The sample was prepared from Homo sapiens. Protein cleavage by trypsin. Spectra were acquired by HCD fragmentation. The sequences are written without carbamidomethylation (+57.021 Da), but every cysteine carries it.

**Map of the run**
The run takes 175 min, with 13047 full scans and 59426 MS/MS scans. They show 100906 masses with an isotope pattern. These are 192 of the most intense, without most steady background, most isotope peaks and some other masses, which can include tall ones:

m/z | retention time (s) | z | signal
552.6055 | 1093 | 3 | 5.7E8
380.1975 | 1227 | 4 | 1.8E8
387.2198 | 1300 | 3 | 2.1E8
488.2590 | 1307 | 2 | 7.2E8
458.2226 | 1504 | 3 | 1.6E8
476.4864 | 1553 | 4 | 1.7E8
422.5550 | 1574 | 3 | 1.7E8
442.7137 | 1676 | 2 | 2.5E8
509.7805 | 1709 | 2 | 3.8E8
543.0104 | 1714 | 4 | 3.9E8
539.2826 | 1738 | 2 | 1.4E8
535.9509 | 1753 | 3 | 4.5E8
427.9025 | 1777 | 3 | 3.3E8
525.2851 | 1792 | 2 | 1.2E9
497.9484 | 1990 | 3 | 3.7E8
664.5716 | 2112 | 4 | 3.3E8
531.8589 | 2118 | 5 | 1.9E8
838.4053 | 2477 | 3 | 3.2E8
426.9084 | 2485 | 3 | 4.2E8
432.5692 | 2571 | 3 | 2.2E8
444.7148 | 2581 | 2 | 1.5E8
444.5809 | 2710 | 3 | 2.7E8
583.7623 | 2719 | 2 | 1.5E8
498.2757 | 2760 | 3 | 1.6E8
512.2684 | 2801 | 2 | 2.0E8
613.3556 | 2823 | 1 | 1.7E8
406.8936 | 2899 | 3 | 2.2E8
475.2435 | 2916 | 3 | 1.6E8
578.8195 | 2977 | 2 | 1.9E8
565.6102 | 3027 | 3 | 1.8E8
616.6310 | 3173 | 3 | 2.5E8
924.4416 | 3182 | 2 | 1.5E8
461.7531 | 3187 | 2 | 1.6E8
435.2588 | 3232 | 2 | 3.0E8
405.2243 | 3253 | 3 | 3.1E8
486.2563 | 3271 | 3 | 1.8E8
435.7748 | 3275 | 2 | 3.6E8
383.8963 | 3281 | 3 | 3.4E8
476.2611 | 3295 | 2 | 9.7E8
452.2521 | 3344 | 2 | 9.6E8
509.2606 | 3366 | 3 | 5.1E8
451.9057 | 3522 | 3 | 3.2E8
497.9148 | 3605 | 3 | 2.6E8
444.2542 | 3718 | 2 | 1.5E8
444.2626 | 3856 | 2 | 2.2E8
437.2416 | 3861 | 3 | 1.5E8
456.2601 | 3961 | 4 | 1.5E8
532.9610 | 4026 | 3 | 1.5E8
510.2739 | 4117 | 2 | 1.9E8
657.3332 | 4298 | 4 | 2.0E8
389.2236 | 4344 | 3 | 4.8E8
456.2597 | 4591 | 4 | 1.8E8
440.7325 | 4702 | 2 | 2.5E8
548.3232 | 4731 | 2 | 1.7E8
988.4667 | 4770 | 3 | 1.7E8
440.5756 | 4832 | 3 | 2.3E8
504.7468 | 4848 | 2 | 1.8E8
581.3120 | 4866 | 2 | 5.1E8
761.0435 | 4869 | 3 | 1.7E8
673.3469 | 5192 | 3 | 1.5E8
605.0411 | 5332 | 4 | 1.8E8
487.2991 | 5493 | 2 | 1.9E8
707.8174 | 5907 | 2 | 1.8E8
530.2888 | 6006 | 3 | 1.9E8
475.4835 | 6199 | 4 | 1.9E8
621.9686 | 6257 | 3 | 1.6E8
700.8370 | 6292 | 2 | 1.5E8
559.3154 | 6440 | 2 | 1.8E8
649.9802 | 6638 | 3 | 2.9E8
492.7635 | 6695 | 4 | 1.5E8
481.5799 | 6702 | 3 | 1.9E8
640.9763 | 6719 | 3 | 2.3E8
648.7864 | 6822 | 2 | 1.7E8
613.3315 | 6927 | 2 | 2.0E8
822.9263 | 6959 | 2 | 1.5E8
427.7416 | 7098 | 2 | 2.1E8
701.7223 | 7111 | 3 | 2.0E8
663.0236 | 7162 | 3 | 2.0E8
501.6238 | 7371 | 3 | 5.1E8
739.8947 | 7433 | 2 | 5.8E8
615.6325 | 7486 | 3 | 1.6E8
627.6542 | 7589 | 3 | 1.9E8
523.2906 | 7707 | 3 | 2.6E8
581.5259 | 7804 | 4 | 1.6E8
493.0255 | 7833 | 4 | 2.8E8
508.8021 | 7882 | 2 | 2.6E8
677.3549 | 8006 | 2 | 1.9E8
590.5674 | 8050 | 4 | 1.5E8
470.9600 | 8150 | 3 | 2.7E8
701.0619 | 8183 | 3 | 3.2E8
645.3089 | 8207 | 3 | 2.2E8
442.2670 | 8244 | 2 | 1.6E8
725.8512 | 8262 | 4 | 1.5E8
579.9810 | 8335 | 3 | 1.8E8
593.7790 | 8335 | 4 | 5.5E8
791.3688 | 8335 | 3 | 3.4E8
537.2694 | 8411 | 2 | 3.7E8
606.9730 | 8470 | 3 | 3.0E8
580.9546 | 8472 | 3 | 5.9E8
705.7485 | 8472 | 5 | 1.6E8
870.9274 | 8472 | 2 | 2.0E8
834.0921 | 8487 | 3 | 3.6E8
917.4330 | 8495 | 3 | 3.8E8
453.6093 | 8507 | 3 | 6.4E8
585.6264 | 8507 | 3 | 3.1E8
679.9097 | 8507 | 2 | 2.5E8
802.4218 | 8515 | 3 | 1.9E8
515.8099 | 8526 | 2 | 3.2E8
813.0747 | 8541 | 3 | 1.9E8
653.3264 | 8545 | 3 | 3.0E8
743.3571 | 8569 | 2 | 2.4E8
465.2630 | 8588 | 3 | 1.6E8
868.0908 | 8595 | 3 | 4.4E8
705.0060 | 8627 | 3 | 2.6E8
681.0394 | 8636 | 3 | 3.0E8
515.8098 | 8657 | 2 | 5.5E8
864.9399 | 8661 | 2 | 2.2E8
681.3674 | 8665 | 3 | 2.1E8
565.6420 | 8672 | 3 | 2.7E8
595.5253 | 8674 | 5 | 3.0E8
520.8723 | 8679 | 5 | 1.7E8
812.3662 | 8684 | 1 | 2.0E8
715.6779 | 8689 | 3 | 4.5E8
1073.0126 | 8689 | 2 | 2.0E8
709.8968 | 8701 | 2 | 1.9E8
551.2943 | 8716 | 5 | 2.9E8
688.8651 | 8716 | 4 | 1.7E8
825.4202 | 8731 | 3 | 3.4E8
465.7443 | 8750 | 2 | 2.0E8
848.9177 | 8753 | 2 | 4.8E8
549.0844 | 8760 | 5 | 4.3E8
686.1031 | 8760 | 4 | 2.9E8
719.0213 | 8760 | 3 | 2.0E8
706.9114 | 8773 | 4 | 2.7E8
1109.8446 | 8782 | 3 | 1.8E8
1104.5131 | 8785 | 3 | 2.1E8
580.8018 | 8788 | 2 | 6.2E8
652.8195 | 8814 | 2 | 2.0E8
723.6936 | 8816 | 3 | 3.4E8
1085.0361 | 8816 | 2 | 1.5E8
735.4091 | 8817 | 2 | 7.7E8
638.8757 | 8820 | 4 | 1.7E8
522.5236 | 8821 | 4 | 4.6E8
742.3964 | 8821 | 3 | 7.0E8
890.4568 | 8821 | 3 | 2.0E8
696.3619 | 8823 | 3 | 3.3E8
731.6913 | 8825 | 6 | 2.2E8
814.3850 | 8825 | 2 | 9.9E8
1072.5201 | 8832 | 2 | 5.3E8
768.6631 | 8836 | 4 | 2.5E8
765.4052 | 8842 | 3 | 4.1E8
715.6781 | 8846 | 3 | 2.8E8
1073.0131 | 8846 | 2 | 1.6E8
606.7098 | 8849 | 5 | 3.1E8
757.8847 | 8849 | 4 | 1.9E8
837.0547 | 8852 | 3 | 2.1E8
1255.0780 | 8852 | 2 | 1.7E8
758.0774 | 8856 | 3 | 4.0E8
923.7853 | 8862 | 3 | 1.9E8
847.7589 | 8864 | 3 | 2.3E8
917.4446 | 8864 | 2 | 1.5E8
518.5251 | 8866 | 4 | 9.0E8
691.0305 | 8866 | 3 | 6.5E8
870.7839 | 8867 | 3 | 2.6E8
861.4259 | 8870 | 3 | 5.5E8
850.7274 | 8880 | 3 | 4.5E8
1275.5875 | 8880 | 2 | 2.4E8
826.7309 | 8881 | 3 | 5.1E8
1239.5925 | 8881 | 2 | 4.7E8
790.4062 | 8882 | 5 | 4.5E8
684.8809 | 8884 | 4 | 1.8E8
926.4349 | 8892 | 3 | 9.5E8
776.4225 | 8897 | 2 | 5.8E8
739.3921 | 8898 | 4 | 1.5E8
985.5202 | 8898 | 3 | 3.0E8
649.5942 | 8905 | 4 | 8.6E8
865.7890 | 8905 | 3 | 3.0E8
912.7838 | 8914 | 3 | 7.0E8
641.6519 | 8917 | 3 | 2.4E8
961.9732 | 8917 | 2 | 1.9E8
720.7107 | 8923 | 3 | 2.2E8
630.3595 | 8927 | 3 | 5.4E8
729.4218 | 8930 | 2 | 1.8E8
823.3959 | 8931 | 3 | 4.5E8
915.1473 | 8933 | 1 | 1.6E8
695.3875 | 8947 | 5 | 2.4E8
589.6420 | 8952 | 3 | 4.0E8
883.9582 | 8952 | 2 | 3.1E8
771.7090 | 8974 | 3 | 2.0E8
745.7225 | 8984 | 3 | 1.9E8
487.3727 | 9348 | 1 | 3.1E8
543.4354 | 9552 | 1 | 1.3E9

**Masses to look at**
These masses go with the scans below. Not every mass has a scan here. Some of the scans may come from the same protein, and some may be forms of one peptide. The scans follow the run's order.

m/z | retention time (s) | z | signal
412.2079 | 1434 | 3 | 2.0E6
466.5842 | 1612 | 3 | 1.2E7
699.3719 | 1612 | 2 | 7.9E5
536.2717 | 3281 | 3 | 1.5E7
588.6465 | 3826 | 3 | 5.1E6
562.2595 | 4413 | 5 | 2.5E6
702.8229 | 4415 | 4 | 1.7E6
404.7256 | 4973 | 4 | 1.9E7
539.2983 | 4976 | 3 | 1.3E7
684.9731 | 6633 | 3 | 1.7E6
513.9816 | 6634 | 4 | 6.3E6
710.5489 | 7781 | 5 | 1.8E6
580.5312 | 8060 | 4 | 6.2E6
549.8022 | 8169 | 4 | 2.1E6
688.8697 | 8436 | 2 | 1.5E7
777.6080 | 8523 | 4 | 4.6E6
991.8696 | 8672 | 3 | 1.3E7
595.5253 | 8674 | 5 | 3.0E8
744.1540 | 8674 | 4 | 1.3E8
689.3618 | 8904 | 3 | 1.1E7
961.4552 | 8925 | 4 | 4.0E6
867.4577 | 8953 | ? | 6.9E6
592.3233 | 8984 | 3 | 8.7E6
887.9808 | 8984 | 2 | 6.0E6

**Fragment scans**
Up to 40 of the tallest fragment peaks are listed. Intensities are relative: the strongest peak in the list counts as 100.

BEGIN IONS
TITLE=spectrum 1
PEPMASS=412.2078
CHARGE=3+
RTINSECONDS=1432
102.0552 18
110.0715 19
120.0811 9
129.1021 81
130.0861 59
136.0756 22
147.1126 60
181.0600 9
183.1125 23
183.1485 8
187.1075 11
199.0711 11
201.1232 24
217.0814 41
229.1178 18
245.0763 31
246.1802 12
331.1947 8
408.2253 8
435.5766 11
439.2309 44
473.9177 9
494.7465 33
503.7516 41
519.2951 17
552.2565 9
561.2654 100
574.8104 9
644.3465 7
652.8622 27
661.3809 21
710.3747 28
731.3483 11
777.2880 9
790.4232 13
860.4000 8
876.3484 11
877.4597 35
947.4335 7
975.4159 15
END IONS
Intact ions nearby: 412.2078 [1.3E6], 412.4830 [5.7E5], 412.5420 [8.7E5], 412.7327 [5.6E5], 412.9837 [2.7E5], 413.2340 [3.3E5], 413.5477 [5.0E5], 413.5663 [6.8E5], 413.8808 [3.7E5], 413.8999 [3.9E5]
Explained peaks: [(147.1126, "y1 +K"), (246.1802, "y2 +V"), (661.3809, "y5 +CRV"), (331.1947, "y5^2"), (790.4232, "y6 +E"), (877.4597, "y7 +S"), (439.2309, "y7^2"), (503.7516, "y8^2 +E"), (561.2654, "y9^2 +D"), (229.1178, "b2 +LD"), (129.1021, "y1-18"), (130.0861, "y1-17"), (494.7465, "y8-18^2"), (552.2565, "y9-18^2"), (201.1232, "a2"), (199.0711, "ES-18 internal"), (217.0814, "ES internal"), (245.0763, "DE internal"), (102.0552, "imm(E)")]
Matches:
1. LDESECRVVK (0.99)
Source protein: Serine/threonine-protein kinase DCLK1 (DCLK1, O15075)

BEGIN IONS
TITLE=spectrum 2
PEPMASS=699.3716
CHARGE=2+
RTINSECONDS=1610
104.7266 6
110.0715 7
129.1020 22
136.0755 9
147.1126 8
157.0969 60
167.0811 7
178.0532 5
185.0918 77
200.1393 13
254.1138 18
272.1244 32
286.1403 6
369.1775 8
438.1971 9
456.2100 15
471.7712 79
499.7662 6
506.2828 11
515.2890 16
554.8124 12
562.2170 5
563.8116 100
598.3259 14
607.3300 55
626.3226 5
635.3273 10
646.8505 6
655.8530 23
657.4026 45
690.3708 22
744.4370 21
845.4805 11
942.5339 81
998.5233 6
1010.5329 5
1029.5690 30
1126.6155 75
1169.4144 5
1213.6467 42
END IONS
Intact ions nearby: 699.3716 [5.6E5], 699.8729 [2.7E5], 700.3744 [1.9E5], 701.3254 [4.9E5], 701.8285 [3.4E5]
Explained peaks: [(147.1126, "y1 +K"), (657.4026, "y6"), (744.4370, "y7 +S"), (845.4805, "y8 +T"), (942.5339, "y9 +P"), (471.7712, "y9^2"), (1029.5690, "y10 +S"), (515.2890, "y10^2"), (1126.6155, "y11 +P"), (563.8116, "y11^2"), (1213.6467, "y12 +S"), (607.3300, "y12^2"), (655.8530, "y13^2 +P"), (185.0918, "b2 +SP"), (272.1244, "b3 +S"), (369.1775, "b4 +P"), (456.2100, "b5 +S"), (626.3226, "b13^2"), (129.1020, "y1-18"), (506.2828, "y10-18^2"), (554.8124, "y11-18^2"), (598.3259, "y12-18^2"), (646.8505, "y13-18^2"), (167.0811, "b2-18"), (254.1138, "b3-18"), (438.1971, "b5-18"), (157.0969, "a2"), (690.3708, "precursor-18^2"), (286.1403, "SPT internal")]
Matches:
1. SPSPSPTSPGSLRK (0.99)
Source protein: Serine/threonine-protein kinase DCLK1 (DCLK1, O15075)

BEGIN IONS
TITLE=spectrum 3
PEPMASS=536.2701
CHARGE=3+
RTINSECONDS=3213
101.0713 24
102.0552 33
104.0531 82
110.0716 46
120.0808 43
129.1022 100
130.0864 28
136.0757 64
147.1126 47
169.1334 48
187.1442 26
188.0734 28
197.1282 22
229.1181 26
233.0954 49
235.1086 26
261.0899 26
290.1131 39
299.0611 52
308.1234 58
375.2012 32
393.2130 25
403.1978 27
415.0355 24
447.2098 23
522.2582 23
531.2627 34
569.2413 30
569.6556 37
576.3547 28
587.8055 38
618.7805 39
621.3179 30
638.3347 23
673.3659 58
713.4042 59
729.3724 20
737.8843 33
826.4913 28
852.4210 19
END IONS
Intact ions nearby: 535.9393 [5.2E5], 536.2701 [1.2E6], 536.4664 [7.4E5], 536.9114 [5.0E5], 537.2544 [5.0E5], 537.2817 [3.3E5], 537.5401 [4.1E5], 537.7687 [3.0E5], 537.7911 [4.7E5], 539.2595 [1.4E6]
Explained peaks: [(147.1126, "y1 +K"), (713.4042, "y6"), (826.4913, "y7 +I"), (673.3659, "y11^2"), (737.8843, "y12^2 +E"), (261.0899, "b2 +ME"), (129.1022, "y1-18"), (130.0864, "y1-17"), (729.3724, "y12-17^2"), (233.0954, "a2"), (102.0552, "imm(E)"), (104.0531, "imm(M)"), (110.0716, "imm(H)"), (136.0757, "imm(Y)")]
Matches:
1. MENYELIHSSRVK with an M+1 precursor (0.90)
Source protein: Nischarin (NISCH, Q9Y2I1)

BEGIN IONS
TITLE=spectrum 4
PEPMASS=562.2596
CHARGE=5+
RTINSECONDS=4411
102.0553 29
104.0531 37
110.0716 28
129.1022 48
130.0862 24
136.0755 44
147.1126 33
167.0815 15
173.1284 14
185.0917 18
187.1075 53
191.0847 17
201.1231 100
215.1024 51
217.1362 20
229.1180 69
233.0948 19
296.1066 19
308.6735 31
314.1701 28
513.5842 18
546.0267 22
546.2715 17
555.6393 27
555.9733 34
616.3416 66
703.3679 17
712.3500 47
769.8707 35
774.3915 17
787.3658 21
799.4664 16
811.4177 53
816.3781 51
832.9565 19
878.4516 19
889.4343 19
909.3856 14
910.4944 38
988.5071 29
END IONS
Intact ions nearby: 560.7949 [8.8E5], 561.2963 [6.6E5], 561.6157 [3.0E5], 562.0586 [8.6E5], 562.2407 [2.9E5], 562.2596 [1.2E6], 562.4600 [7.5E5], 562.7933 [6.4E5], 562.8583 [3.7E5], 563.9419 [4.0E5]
Explained peaks: [(147.1126, "y1 +K"), (616.3416, "y5"), (308.6735, "y5^2"), (703.3679, "y6 +S"), (889.4343, "y8 +DA"), (988.5071, "y9 +V"), (769.8707, "y14^2"), (513.5842, "y14^3"), (787.3658, "y20^3"), (816.3781, "y21^3 +S"), (229.1180, "b2 +VE"), (129.1022, "y1-18"), (130.0862, "y1-17"), (201.1231, "a2"), (167.0815, "SP-18 internal"), (185.0917, "SP internal"), (187.1075, "VD-28 internal"), (215.1024, "VD internal"), (314.1701, "VVD internal"), (102.0553, "imm(E)"), (104.0531, "imm(M)"), (110.0716, "imm(H)"), (136.0755, "imm(Y)")]
Matches:
1. VEMSYQRMENPGCHVVDASPSREK with an M+1 precursor (0.90)
Source protein: UMP-CMP kinase 2, mitochondrial (CMPK2, Q5EBM0)

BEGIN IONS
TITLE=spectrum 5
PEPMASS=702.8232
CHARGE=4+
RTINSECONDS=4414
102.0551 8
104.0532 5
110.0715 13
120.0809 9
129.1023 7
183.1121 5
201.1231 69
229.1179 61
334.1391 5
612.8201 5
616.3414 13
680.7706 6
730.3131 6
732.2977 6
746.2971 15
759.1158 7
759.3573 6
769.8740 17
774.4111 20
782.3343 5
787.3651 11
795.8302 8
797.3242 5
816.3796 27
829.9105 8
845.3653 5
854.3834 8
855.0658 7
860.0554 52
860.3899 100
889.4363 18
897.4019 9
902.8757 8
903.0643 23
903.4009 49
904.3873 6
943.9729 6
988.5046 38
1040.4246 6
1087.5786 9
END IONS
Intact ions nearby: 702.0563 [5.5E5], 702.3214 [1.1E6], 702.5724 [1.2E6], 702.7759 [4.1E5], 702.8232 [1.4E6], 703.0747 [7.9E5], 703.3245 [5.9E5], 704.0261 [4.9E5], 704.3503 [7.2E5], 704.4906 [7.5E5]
Explained peaks: [(616.3414, "y5"), (774.4111, "y7 +AS"), (889.4363, "y8 +D"), (988.5046, "y9 +V"), (1087.5786, "y10 +V"), (612.8201, "y11^2 +H"), (769.8740, "y14^2 +PGC"), (787.3651, "y20^3"), (816.3796, "y21^3 +S"), (860.0554, "y22^3 +M"), (903.0643, "y23^3 +E"), (229.1179, "b2 +VE"), (129.1023, "y1-18"), (201.1231, "a2"), (102.0551, "imm(E)"), (104.0532, "imm(M)"), (110.0715, "imm(H)"), (860.3899, "y22^3+i"), (903.4009, "y23^3+i")]
Matches:
1. VEMSYQRMENPGCHVVDASPSREK with an M+2 precursor (0.90)
Source protein: UMP-CMP kinase 2, mitochondrial (CMPK2, Q5EBM0)

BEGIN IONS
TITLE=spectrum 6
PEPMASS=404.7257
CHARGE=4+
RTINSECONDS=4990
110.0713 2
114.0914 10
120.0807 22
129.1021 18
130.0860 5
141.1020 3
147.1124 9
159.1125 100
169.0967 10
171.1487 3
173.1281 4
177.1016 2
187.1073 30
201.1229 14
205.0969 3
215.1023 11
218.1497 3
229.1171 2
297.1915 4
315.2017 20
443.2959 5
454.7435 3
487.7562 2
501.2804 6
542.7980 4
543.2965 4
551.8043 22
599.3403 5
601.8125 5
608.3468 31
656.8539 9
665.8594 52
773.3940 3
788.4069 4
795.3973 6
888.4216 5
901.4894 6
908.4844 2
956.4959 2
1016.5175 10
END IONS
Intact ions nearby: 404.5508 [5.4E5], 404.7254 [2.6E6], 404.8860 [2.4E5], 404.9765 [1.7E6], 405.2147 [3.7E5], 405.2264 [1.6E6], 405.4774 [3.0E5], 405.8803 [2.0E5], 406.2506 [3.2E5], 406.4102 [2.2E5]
Explained peaks: [(147.1124, "y1 +K"), (218.1497, "y2 +A"), (315.2017, "y3 +P"), (443.2959, "y4 +K"), (501.2804, "y8^2"), (551.8043, "y9^2 +T"), (608.3468, "y10^2 +L"), (665.8594, "y11^2 +D"), (187.1073, "b2 +SV"), (129.1021, "y1-18"), (130.0860, "y1-17"), (201.1229, "y2-17"), (297.1915, "y3-18"), (542.7980, "y9-18^2"), (543.2965, "y9-17^2"), (599.3403, "y10-18^2"), (656.8539, "y11-18^2"), (169.0967, "b2-18"), (159.1125, "a2"), (215.1023, "VD internal"), (229.1171, "DL internal")]
Matches:
1. SVVDLTCRLEKPAK (0.99)
Source protein: Glyceraldehyde-3-phosphate dehydrogenase (GAPDH, P04406)

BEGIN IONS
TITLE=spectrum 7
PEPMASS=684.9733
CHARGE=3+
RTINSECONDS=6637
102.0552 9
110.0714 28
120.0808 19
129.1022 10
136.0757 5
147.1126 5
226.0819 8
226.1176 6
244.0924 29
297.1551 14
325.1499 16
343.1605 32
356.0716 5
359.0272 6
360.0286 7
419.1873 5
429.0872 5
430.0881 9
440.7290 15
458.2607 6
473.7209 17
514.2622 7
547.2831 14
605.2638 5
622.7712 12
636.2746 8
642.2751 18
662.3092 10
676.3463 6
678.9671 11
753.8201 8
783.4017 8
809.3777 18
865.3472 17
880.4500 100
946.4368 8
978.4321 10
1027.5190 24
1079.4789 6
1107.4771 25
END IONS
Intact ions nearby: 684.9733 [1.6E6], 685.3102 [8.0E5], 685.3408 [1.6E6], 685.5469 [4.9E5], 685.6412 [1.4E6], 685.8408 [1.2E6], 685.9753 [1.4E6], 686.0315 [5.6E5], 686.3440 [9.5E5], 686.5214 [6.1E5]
Explained peaks: [(147.1126, "y1 +K"), (547.2831, "y4 +ERD"), (662.3092, "y5 +D"), (809.3777, "y6 +F"), (946.4368, "y7 +H"), (473.7209, "y7^2"), (605.2638, "b5"), (865.3472, "b7 +ME"), (978.4321, "b8 +L"), (1107.4771, "b9 +E"), (622.7712, "b10^2 +H"), (753.8201, "b12^2 +FD"), (129.1022, "y1-18"), (102.0552, "a1"), (1079.4789, "a9"), (678.9671, "precursor-18^3"), (110.0714, "imm(H)"), (120.0808, "imm(F)")]
Matches:
1. [Acetyl]-SFGRDMELEHFDERDK (0.99)
Source protein: Serine/threonine-protein kinase DCLK1 (DCLK1, O15075)

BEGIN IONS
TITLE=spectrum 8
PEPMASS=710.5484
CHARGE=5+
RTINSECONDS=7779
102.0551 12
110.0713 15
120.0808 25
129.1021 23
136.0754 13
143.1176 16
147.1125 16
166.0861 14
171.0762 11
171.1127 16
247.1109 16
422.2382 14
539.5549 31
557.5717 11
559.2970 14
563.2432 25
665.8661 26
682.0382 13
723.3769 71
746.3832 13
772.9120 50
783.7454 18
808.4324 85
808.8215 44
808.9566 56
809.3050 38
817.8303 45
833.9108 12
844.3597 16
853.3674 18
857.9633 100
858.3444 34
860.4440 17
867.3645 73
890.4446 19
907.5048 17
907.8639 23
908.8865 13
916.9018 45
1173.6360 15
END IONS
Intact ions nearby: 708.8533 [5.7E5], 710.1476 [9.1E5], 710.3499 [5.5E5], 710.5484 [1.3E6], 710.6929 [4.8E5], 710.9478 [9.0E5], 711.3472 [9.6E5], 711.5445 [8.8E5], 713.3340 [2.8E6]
Explained peaks: [(147.1125, "y1 +K"), (422.2382, "y3 +FQ"), (559.2970, "y4 +H"), (665.8661, "y11^2"), (723.3769, "y12^2 +D"), (772.9120, "y13^2 +V"), (808.4324, "y14^2 +A"), (857.9633, "y15^2 +V"), (907.5048, "y16^2 +V"), (817.8303, "b14^2"), (867.3645, "b15^2 +V"), (916.9018, "b16^2 +V"), (129.1021, "y1-18"), (808.8215, "b14-18^2"), (102.0551, "a1"), (143.1176, "VA-28 internal"), (171.1127, "VA internal"), (110.0713, "imm(H)"), (120.0808, "imm(F)")]
Matches:
1. ESSPSHPTRCHEDNVVVAVDSTTNRVLHFQK with an M+2 precursor (0.90)
Source protein: Translation initiation factor eIF2B subunit epsilon (EIF2B5, Q13144)

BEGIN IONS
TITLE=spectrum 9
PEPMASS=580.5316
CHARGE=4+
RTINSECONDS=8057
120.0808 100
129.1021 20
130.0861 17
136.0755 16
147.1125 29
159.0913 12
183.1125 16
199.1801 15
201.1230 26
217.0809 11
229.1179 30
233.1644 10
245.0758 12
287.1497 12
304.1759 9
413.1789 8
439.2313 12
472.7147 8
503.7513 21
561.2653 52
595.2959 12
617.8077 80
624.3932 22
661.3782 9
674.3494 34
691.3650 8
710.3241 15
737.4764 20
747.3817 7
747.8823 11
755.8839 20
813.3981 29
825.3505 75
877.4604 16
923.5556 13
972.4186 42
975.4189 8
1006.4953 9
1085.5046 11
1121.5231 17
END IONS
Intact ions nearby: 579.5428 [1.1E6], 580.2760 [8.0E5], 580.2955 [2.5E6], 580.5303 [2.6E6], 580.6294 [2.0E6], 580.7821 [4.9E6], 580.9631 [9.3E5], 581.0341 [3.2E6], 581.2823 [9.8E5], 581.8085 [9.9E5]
Against scan 1, this peptide measures about 1084.50 Da heavier. Shared peaks include that scan's y1, y5, y7, y7^2, y8^2 and y9^2.
Explained peaks: [(147.1125, "y1 +K"), (661.3782, "y5"), (877.4604, "y7 +SE"), (439.2313, "y7^2"), (1006.4953, "y8 +E"), (503.7513, "y8^2"), (1121.5231, "y9 +D"), (561.2653, "y9^2"), (617.8077, "y10^2 +L"), (674.3494, "y11^2 +L"), (747.8823, "y12^2 +F"), (304.1759, "b2 +FR"), (595.2959, "b4 +YQ"), (710.3241, "b5 +D"), (825.3505, "b6 +D"), (413.1789, "b6^2"), (972.4186, "b7 +F"), (1085.5046, "b8 +L"), (129.1021, "y1-18"), (130.0861, "y1-17"), (287.1497, "b2-17"), (201.1230, "LD-28 internal"), (217.0809, "ES internal"), (229.1179, "LD internal"), (245.0758, "DE internal"), (120.0808, "imm(F)"), (136.0755, "imm(Y)")]
Matches:
1. FRYQDDFLLDESECRVVK (0.99)
Source protein: Serine/threonine-protein kinase DCLK1 (DCLK1, O15075)

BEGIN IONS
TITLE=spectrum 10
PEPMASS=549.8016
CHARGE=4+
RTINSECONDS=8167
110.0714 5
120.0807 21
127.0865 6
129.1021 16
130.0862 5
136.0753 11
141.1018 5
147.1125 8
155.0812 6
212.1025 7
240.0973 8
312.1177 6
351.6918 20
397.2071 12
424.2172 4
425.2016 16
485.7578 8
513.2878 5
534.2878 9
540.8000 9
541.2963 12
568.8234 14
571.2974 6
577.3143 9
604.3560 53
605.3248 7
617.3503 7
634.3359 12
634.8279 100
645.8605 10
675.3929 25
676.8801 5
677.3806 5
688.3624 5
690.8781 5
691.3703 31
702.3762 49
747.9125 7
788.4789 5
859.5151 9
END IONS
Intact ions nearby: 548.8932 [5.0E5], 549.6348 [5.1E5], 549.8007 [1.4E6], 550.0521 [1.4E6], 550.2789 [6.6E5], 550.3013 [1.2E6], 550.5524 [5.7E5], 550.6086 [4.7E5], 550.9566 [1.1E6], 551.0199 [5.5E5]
Explained peaks: [(147.1125, "y1 +K"), (534.2878, "y6"), (605.3248, "y7 +A"), (702.3762, "y8 +P"), (351.6918, "y8^2"), (571.2974, "b4"), (513.2878, "b9^2"), (577.3143, "b10^2 +Q"), (634.8279, "b11^2 +N[Deamidated]"), (691.3703, "b12^2 +I"), (747.9125, "b13^2 +I"), (129.1021, "y1-18"), (130.0862, "y1-17")]
Matches:
1. LWRDGRGALQN[Deamidated]IIPASTGAAK (0.90)
Source protein: Glyceraldehyde-3-phosphate dehydrogenase (GAPDH, P04406)

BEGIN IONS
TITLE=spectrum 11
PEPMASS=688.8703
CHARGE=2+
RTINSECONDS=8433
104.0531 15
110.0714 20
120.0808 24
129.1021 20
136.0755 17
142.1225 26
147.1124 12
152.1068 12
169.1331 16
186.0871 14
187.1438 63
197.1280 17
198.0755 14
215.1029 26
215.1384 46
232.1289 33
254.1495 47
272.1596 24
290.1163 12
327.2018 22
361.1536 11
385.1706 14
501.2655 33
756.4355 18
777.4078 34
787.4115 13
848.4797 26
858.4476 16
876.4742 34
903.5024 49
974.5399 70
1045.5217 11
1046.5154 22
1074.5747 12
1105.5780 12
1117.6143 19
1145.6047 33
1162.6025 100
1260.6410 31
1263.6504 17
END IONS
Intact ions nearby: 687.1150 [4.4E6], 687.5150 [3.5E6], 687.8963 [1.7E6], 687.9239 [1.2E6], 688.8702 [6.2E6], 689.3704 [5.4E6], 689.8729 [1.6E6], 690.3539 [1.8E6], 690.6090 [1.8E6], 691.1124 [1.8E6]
Explained peaks: [(232.1289, "y2 +NV"), (501.2655, "y5 +PTA"), (756.4355, "y7 +RV"), (903.5024, "y8 +F"), (974.5399, "y9 +A"), (1105.5780, "y10 +M"), (1162.6025, "y11 +G"), (1263.6504, "y12 +T"), (215.1384, "b2 +LT"), (272.1596, "b3 +G"), (777.4078, "b7"), (876.4742, "b8 +V"), (1074.5747, "b10 +PT"), (1145.6047, "b11 +A"), (215.1029, "y2-17"), (197.1280, "b2-18"), (254.1495, "b3-18"), (187.1438, "a2"), (848.4797, "a8"), (1117.6143, "a11"), (186.0871, "AN internal"), (290.1163, "TGM internal"), (361.1536, "TGMA internal"), (104.0531, "imm(M)"), (120.0808, "imm(F)")]
Matches:
1. LTGMAFRVPTANV (0.99)
Source protein: Glyceraldehyde-3-phosphate dehydrogenase (GAPDH, P04406)

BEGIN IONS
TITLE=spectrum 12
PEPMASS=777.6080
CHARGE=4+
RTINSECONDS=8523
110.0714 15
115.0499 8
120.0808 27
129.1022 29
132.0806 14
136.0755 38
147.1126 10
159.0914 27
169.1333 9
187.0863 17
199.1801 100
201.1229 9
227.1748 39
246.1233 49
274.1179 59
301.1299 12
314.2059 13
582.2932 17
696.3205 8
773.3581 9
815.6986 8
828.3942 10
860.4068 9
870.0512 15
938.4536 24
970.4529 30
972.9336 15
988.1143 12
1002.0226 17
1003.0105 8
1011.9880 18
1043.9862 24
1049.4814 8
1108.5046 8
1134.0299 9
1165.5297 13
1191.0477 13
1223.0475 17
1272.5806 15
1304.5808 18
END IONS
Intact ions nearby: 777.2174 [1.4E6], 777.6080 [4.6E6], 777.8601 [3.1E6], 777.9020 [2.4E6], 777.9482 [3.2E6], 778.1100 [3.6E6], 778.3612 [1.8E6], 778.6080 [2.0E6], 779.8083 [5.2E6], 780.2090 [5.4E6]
Explained peaks: [(1049.4814, "y9"), (860.4068, "y15^2"), (970.4529, "y17^2 +GY"), (1043.9862, "y18^2 +F"), (696.3205, "y18^3"), (1108.5046, "y19^2 +E"), (1165.5297, "y20^2 +N"), (1223.0475, "y21^2 +D"), (815.6986, "y21^3"), (1304.5808, "y22^2 +Y"), (870.0512, "y22^3"), (227.1748, "b2 +LI"), (314.2059, "b3 +S"), (938.4536, "y17-64^2"), (1011.9880, "y18-64^2"), (1191.0477, "y21-64^2"), (1272.5806, "y22-64^2"), (199.1801, "a2"), (773.3581, "precursor-17^4"), (201.1229, "IS internal"), (246.1233, "SW-28 internal"), (274.1179, "SW internal"), (110.0714, "imm(H)"), (120.0808, "imm(F)"), (136.0755, "imm(Y)"), (159.0914, "imm(W)")]
Matches:
1. LISWYDNEFGYSNRVVDLM[Oxidation]AHM[Oxidation]ASKE (0.90)
Source protein: Glyceraldehyde-3-phosphate dehydrogenase (GAPDH, P04406)

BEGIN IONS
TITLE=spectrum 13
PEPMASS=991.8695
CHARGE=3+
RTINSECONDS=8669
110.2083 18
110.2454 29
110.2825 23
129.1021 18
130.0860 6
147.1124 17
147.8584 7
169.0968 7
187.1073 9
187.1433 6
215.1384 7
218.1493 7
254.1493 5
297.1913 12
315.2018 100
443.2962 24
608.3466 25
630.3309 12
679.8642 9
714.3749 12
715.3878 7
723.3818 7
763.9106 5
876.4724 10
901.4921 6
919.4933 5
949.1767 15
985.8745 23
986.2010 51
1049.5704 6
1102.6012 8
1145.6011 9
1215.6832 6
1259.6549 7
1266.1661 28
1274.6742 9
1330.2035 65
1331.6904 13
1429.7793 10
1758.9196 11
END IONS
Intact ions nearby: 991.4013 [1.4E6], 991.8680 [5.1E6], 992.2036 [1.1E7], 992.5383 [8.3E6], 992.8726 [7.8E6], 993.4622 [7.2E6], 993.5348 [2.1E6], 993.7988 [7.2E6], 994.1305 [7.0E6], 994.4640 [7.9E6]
Relative to scan 6, this peptide measures about 1357.71 Da heavier. The peaks in common include scan 6's y1, y2, y3, y4 and y10^2.
Explained peaks: [(147.1124, "y1 +K"), (218.1493, "y2 +A"), (315.2018, "y3 +P"), (443.2962, "y4 +K"), (1102.6012, "y9"), (1215.6832, "y10 +L"), (608.3466, "y10^2"), (1429.7793, "y12 +VD"), (715.3878, "y12^2"), (1049.5704, "y19^2"), (215.1384, "b2 +LT"), (876.4724, "b8"), (1145.6011, "b11 +PTA"), (1259.6549, "b12 +N"), (630.3309, "b12^2"), (679.8642, "b13^2 +V"), (723.3818, "b14^2 +S"), (1758.9196, "b17 +VVD"), (1266.1661, "b23^2"), (1330.2035, "b24^2 +K"), (129.1021, "y1-18"), (130.0860, "y1-17"), (297.1913, "y3-18"), (254.1493, "b3-18"), (714.3749, "b14-18^2"), (763.9106, "b15-18^2"), (187.1433, "a2"), (985.8745, "precursor-18^3"), (986.2010, "precursor-17^3"), (169.0968, "PA internal"), (187.1073, "VS internal")]
Matches:
1. LTGMAFRVPTANVSVVDLTCRLEKPAK (0.99)
Source protein: Glyceraldehyde-3-phosphate dehydrogenase (GAPDH, P04406)

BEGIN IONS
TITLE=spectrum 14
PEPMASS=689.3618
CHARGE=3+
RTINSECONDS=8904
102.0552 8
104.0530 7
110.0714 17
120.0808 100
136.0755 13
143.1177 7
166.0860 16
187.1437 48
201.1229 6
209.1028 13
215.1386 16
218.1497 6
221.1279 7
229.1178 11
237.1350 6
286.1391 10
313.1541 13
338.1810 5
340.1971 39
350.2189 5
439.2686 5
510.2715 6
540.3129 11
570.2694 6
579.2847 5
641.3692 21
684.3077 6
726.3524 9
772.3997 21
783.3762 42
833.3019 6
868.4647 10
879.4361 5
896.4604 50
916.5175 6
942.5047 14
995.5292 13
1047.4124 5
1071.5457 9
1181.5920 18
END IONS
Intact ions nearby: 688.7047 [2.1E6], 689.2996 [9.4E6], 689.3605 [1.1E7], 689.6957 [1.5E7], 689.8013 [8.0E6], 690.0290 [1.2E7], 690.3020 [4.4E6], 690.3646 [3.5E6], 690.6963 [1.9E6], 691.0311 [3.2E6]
Explained peaks: [(340.1971, "y3 +HAI"), (439.2686, "y4 +V"), (540.3129, "y5 +T"), (772.3997, "y7 +MT"), (942.5047, "y9 +GL"), (1071.5457, "y10 +E"), (350.2189, "b3 +VIH"), (579.2847, "b5 +DN"), (726.3524, "b6 +F"), (783.3762, "b7 +G"), (896.4604, "b8 +I"), (995.5292, "b9 +V"), (1181.5920, "b11 +EG"), (879.4361, "b8-17"), (868.4647, "a8"), (201.1229, "TV internal"), (209.1028, "HA internal"), (229.1178, "VE internal"), (237.1350, "VH internal"), (286.1391, "VEG internal"), (338.1810, "TVH internal"), (102.0552, "imm(E)"), (104.0530, "imm(M)"), (110.0714, "imm(H)"), (120.0808, "imm(F)")]
Matches:
1. VIHDNFGIVEGLMTTVHAI (0.99)
Source protein: Glyceraldehyde-3-phosphate dehydrogenase (GAPDH, P04406)

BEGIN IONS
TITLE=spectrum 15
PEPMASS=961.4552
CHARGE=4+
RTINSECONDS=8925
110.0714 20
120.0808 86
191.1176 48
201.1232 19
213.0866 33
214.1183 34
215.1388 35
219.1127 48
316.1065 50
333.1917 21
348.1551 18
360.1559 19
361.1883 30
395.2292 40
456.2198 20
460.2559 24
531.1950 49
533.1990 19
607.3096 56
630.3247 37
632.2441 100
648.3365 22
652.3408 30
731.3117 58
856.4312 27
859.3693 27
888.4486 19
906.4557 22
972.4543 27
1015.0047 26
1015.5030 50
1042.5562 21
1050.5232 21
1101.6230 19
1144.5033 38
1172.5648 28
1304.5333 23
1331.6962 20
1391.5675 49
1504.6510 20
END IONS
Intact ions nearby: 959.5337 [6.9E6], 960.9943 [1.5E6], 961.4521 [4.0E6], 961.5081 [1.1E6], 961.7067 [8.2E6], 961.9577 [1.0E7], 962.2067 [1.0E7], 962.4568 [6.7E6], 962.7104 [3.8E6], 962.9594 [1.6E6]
Explained peaks: [(456.2198, "y4"), (652.3408, "y6 +PV"), (856.4312, "y8 +GF"), (1015.0047, "y19^2"), (1050.5232, "y20^2 +A"), (219.1127, "b2 +AF"), (348.1551, "b3 +E"), (1144.5033, "b9"), (191.1176, "a2"), (110.0714, "imm(H)"), (120.0808, "imm(F)"), (1015.5030, "y19^2+i")]
Matches:
1. AFEYNMQIFNELDQAGSTLARETLEDGFPVHDGK (0.60)
Source protein: Heme oxygenase 2 (HMOX2, P30519), if the peptide is right

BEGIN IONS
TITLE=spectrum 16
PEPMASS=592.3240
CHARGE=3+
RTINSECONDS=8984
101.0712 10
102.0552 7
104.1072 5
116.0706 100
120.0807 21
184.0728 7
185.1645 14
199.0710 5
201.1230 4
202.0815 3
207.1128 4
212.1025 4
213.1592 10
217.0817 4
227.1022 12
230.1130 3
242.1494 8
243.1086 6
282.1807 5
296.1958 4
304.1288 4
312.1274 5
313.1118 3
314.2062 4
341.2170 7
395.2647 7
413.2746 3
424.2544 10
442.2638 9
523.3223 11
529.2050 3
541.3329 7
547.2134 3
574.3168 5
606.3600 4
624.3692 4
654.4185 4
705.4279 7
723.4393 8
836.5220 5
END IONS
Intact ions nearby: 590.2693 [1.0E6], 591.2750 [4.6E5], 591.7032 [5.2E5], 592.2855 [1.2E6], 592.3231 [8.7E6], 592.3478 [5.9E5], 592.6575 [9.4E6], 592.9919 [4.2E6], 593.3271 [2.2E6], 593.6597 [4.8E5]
Explained peaks: [(116.0706, "y1 +P"), (213.1592, "b2 +VL"), (341.2170, "b3 +Q"), (442.2638, "b4 +T"), (541.3329, "b5 +V"), (654.4185, "b6 +L"), (227.1022, "y2-18"), (424.2544, "b4-18"), (523.3223, "b5-18"), (723.4393, "b7-18"), (836.5220, "b8-18"), (185.1645, "a2"), (184.0728, "NS-18 internal"), (199.0710, "SE-18 internal"), (201.1230, "TV internal"), (202.0815, "NS internal"), (212.1025, "QT-18 internal"), (217.0817, "SE internal"), (230.1130, "QT internal"), (242.1494, "LQ internal"), (243.1086, "QN internal"), (296.1958, "TVL-18 internal"), (314.2062, "TVL internal"), (413.2746, "VLSL internal"), (101.0712, "imm(Q)"), (102.0552, "imm(E)"), (120.0807, "imm(F)")]
Matches:
1. VLQTVLSLIQNSFSEP (0.90)
Source protein: UMP-CMP kinase 2, mitochondrial (CMPK2, Q5EBM0)

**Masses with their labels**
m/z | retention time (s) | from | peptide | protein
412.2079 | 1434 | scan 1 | LDESECRVVK | DCLK1
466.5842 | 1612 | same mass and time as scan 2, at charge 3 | SPSPSPTSPGSLRK | DCLK1
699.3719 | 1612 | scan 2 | SPSPSPTSPGSLRK | DCLK1
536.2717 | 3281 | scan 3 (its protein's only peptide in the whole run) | MENYELIHSSRVK with an M+1 precursor | NISCH (rests on one peptide)
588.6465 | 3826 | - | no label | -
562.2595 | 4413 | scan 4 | VEMSYQRMENPGCHVVDASPSREK with an M+1 precursor | CMPK2
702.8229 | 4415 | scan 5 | VEMSYQRMENPGCHVVDASPSREK with an M+2 precursor | CMPK2
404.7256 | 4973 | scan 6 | SVVDLTCRLEKPAK | GAPDH
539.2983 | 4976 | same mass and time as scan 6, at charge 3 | SVVDLTCRLEKPAK | GAPDH
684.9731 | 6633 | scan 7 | [Acetyl]-SFGRDMELEHFDERDK | DCLK1
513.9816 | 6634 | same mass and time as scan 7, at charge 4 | [Acetyl]-SFGRDMELEHFDERDK | DCLK1
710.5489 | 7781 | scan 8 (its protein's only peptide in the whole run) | ESSPSHPTRCHEDNVVVAVDSTTNRVLHFQK with an M+2 precursor | EIF2B5 (rests on one peptide)
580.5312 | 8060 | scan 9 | FRYQDDFLLDESECRVVK | DCLK1
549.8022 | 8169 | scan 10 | LWRDGRGALQN[Deamidated]IIPASTGAAK | GAPDH
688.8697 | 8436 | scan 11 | LTGMAFRVPTANV | GAPDH
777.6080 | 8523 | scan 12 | LISWYDNEFGYSNRVVDLM[Oxidation]AHM[Oxidation]ASKE | GAPDH
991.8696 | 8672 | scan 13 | LTGMAFRVPTANVSVVDLTCRLEKPAK | GAPDH
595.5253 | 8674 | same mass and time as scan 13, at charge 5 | LTGMAFRVPTANVSVVDLTCRLEKPAK | GAPDH
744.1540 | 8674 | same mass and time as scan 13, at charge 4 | LTGMAFRVPTANVSVVDLTCRLEKPAK | GAPDH
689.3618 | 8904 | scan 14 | VIHDNFGIVEGLMTTVHAI | GAPDH
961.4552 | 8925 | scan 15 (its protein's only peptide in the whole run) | AFEYNMQIFNELDQAGSTLARETLEDGFPVHDGK (uncertain) | HMOX2, if the peptide is right (rests on one peptide)
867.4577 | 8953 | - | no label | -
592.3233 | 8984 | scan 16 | VLQTVLSLIQNSFSEP | CMPK2
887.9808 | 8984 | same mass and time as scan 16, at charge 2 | VLQTVLSLIQNSFSEP | CMPK2

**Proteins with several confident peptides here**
- Scans 1, 2, 7 and 9: 4 peptides of Serine/threonine-protein kinase DCLK1 (DCLK1, O15075). These scans cover residues 2-17, 263-280 and 330-343 of its 740 residues.
- Scans 4, 5 and 16: 2 peptides of UMP-CMP kinase 2, mitochondrial (CMPK2, Q5EBM0). These scans cover residues 410-449 of its 449 residues.
- Scans 6, 10, 11, 12, 13 and 14: 6 peptides of Glyceraldehyde-3-phosphate dehydrogenase (GAPDH, P04406). These scans cover residues 163-181, 195-215, 228-254 and 310-335 of its 335 residues.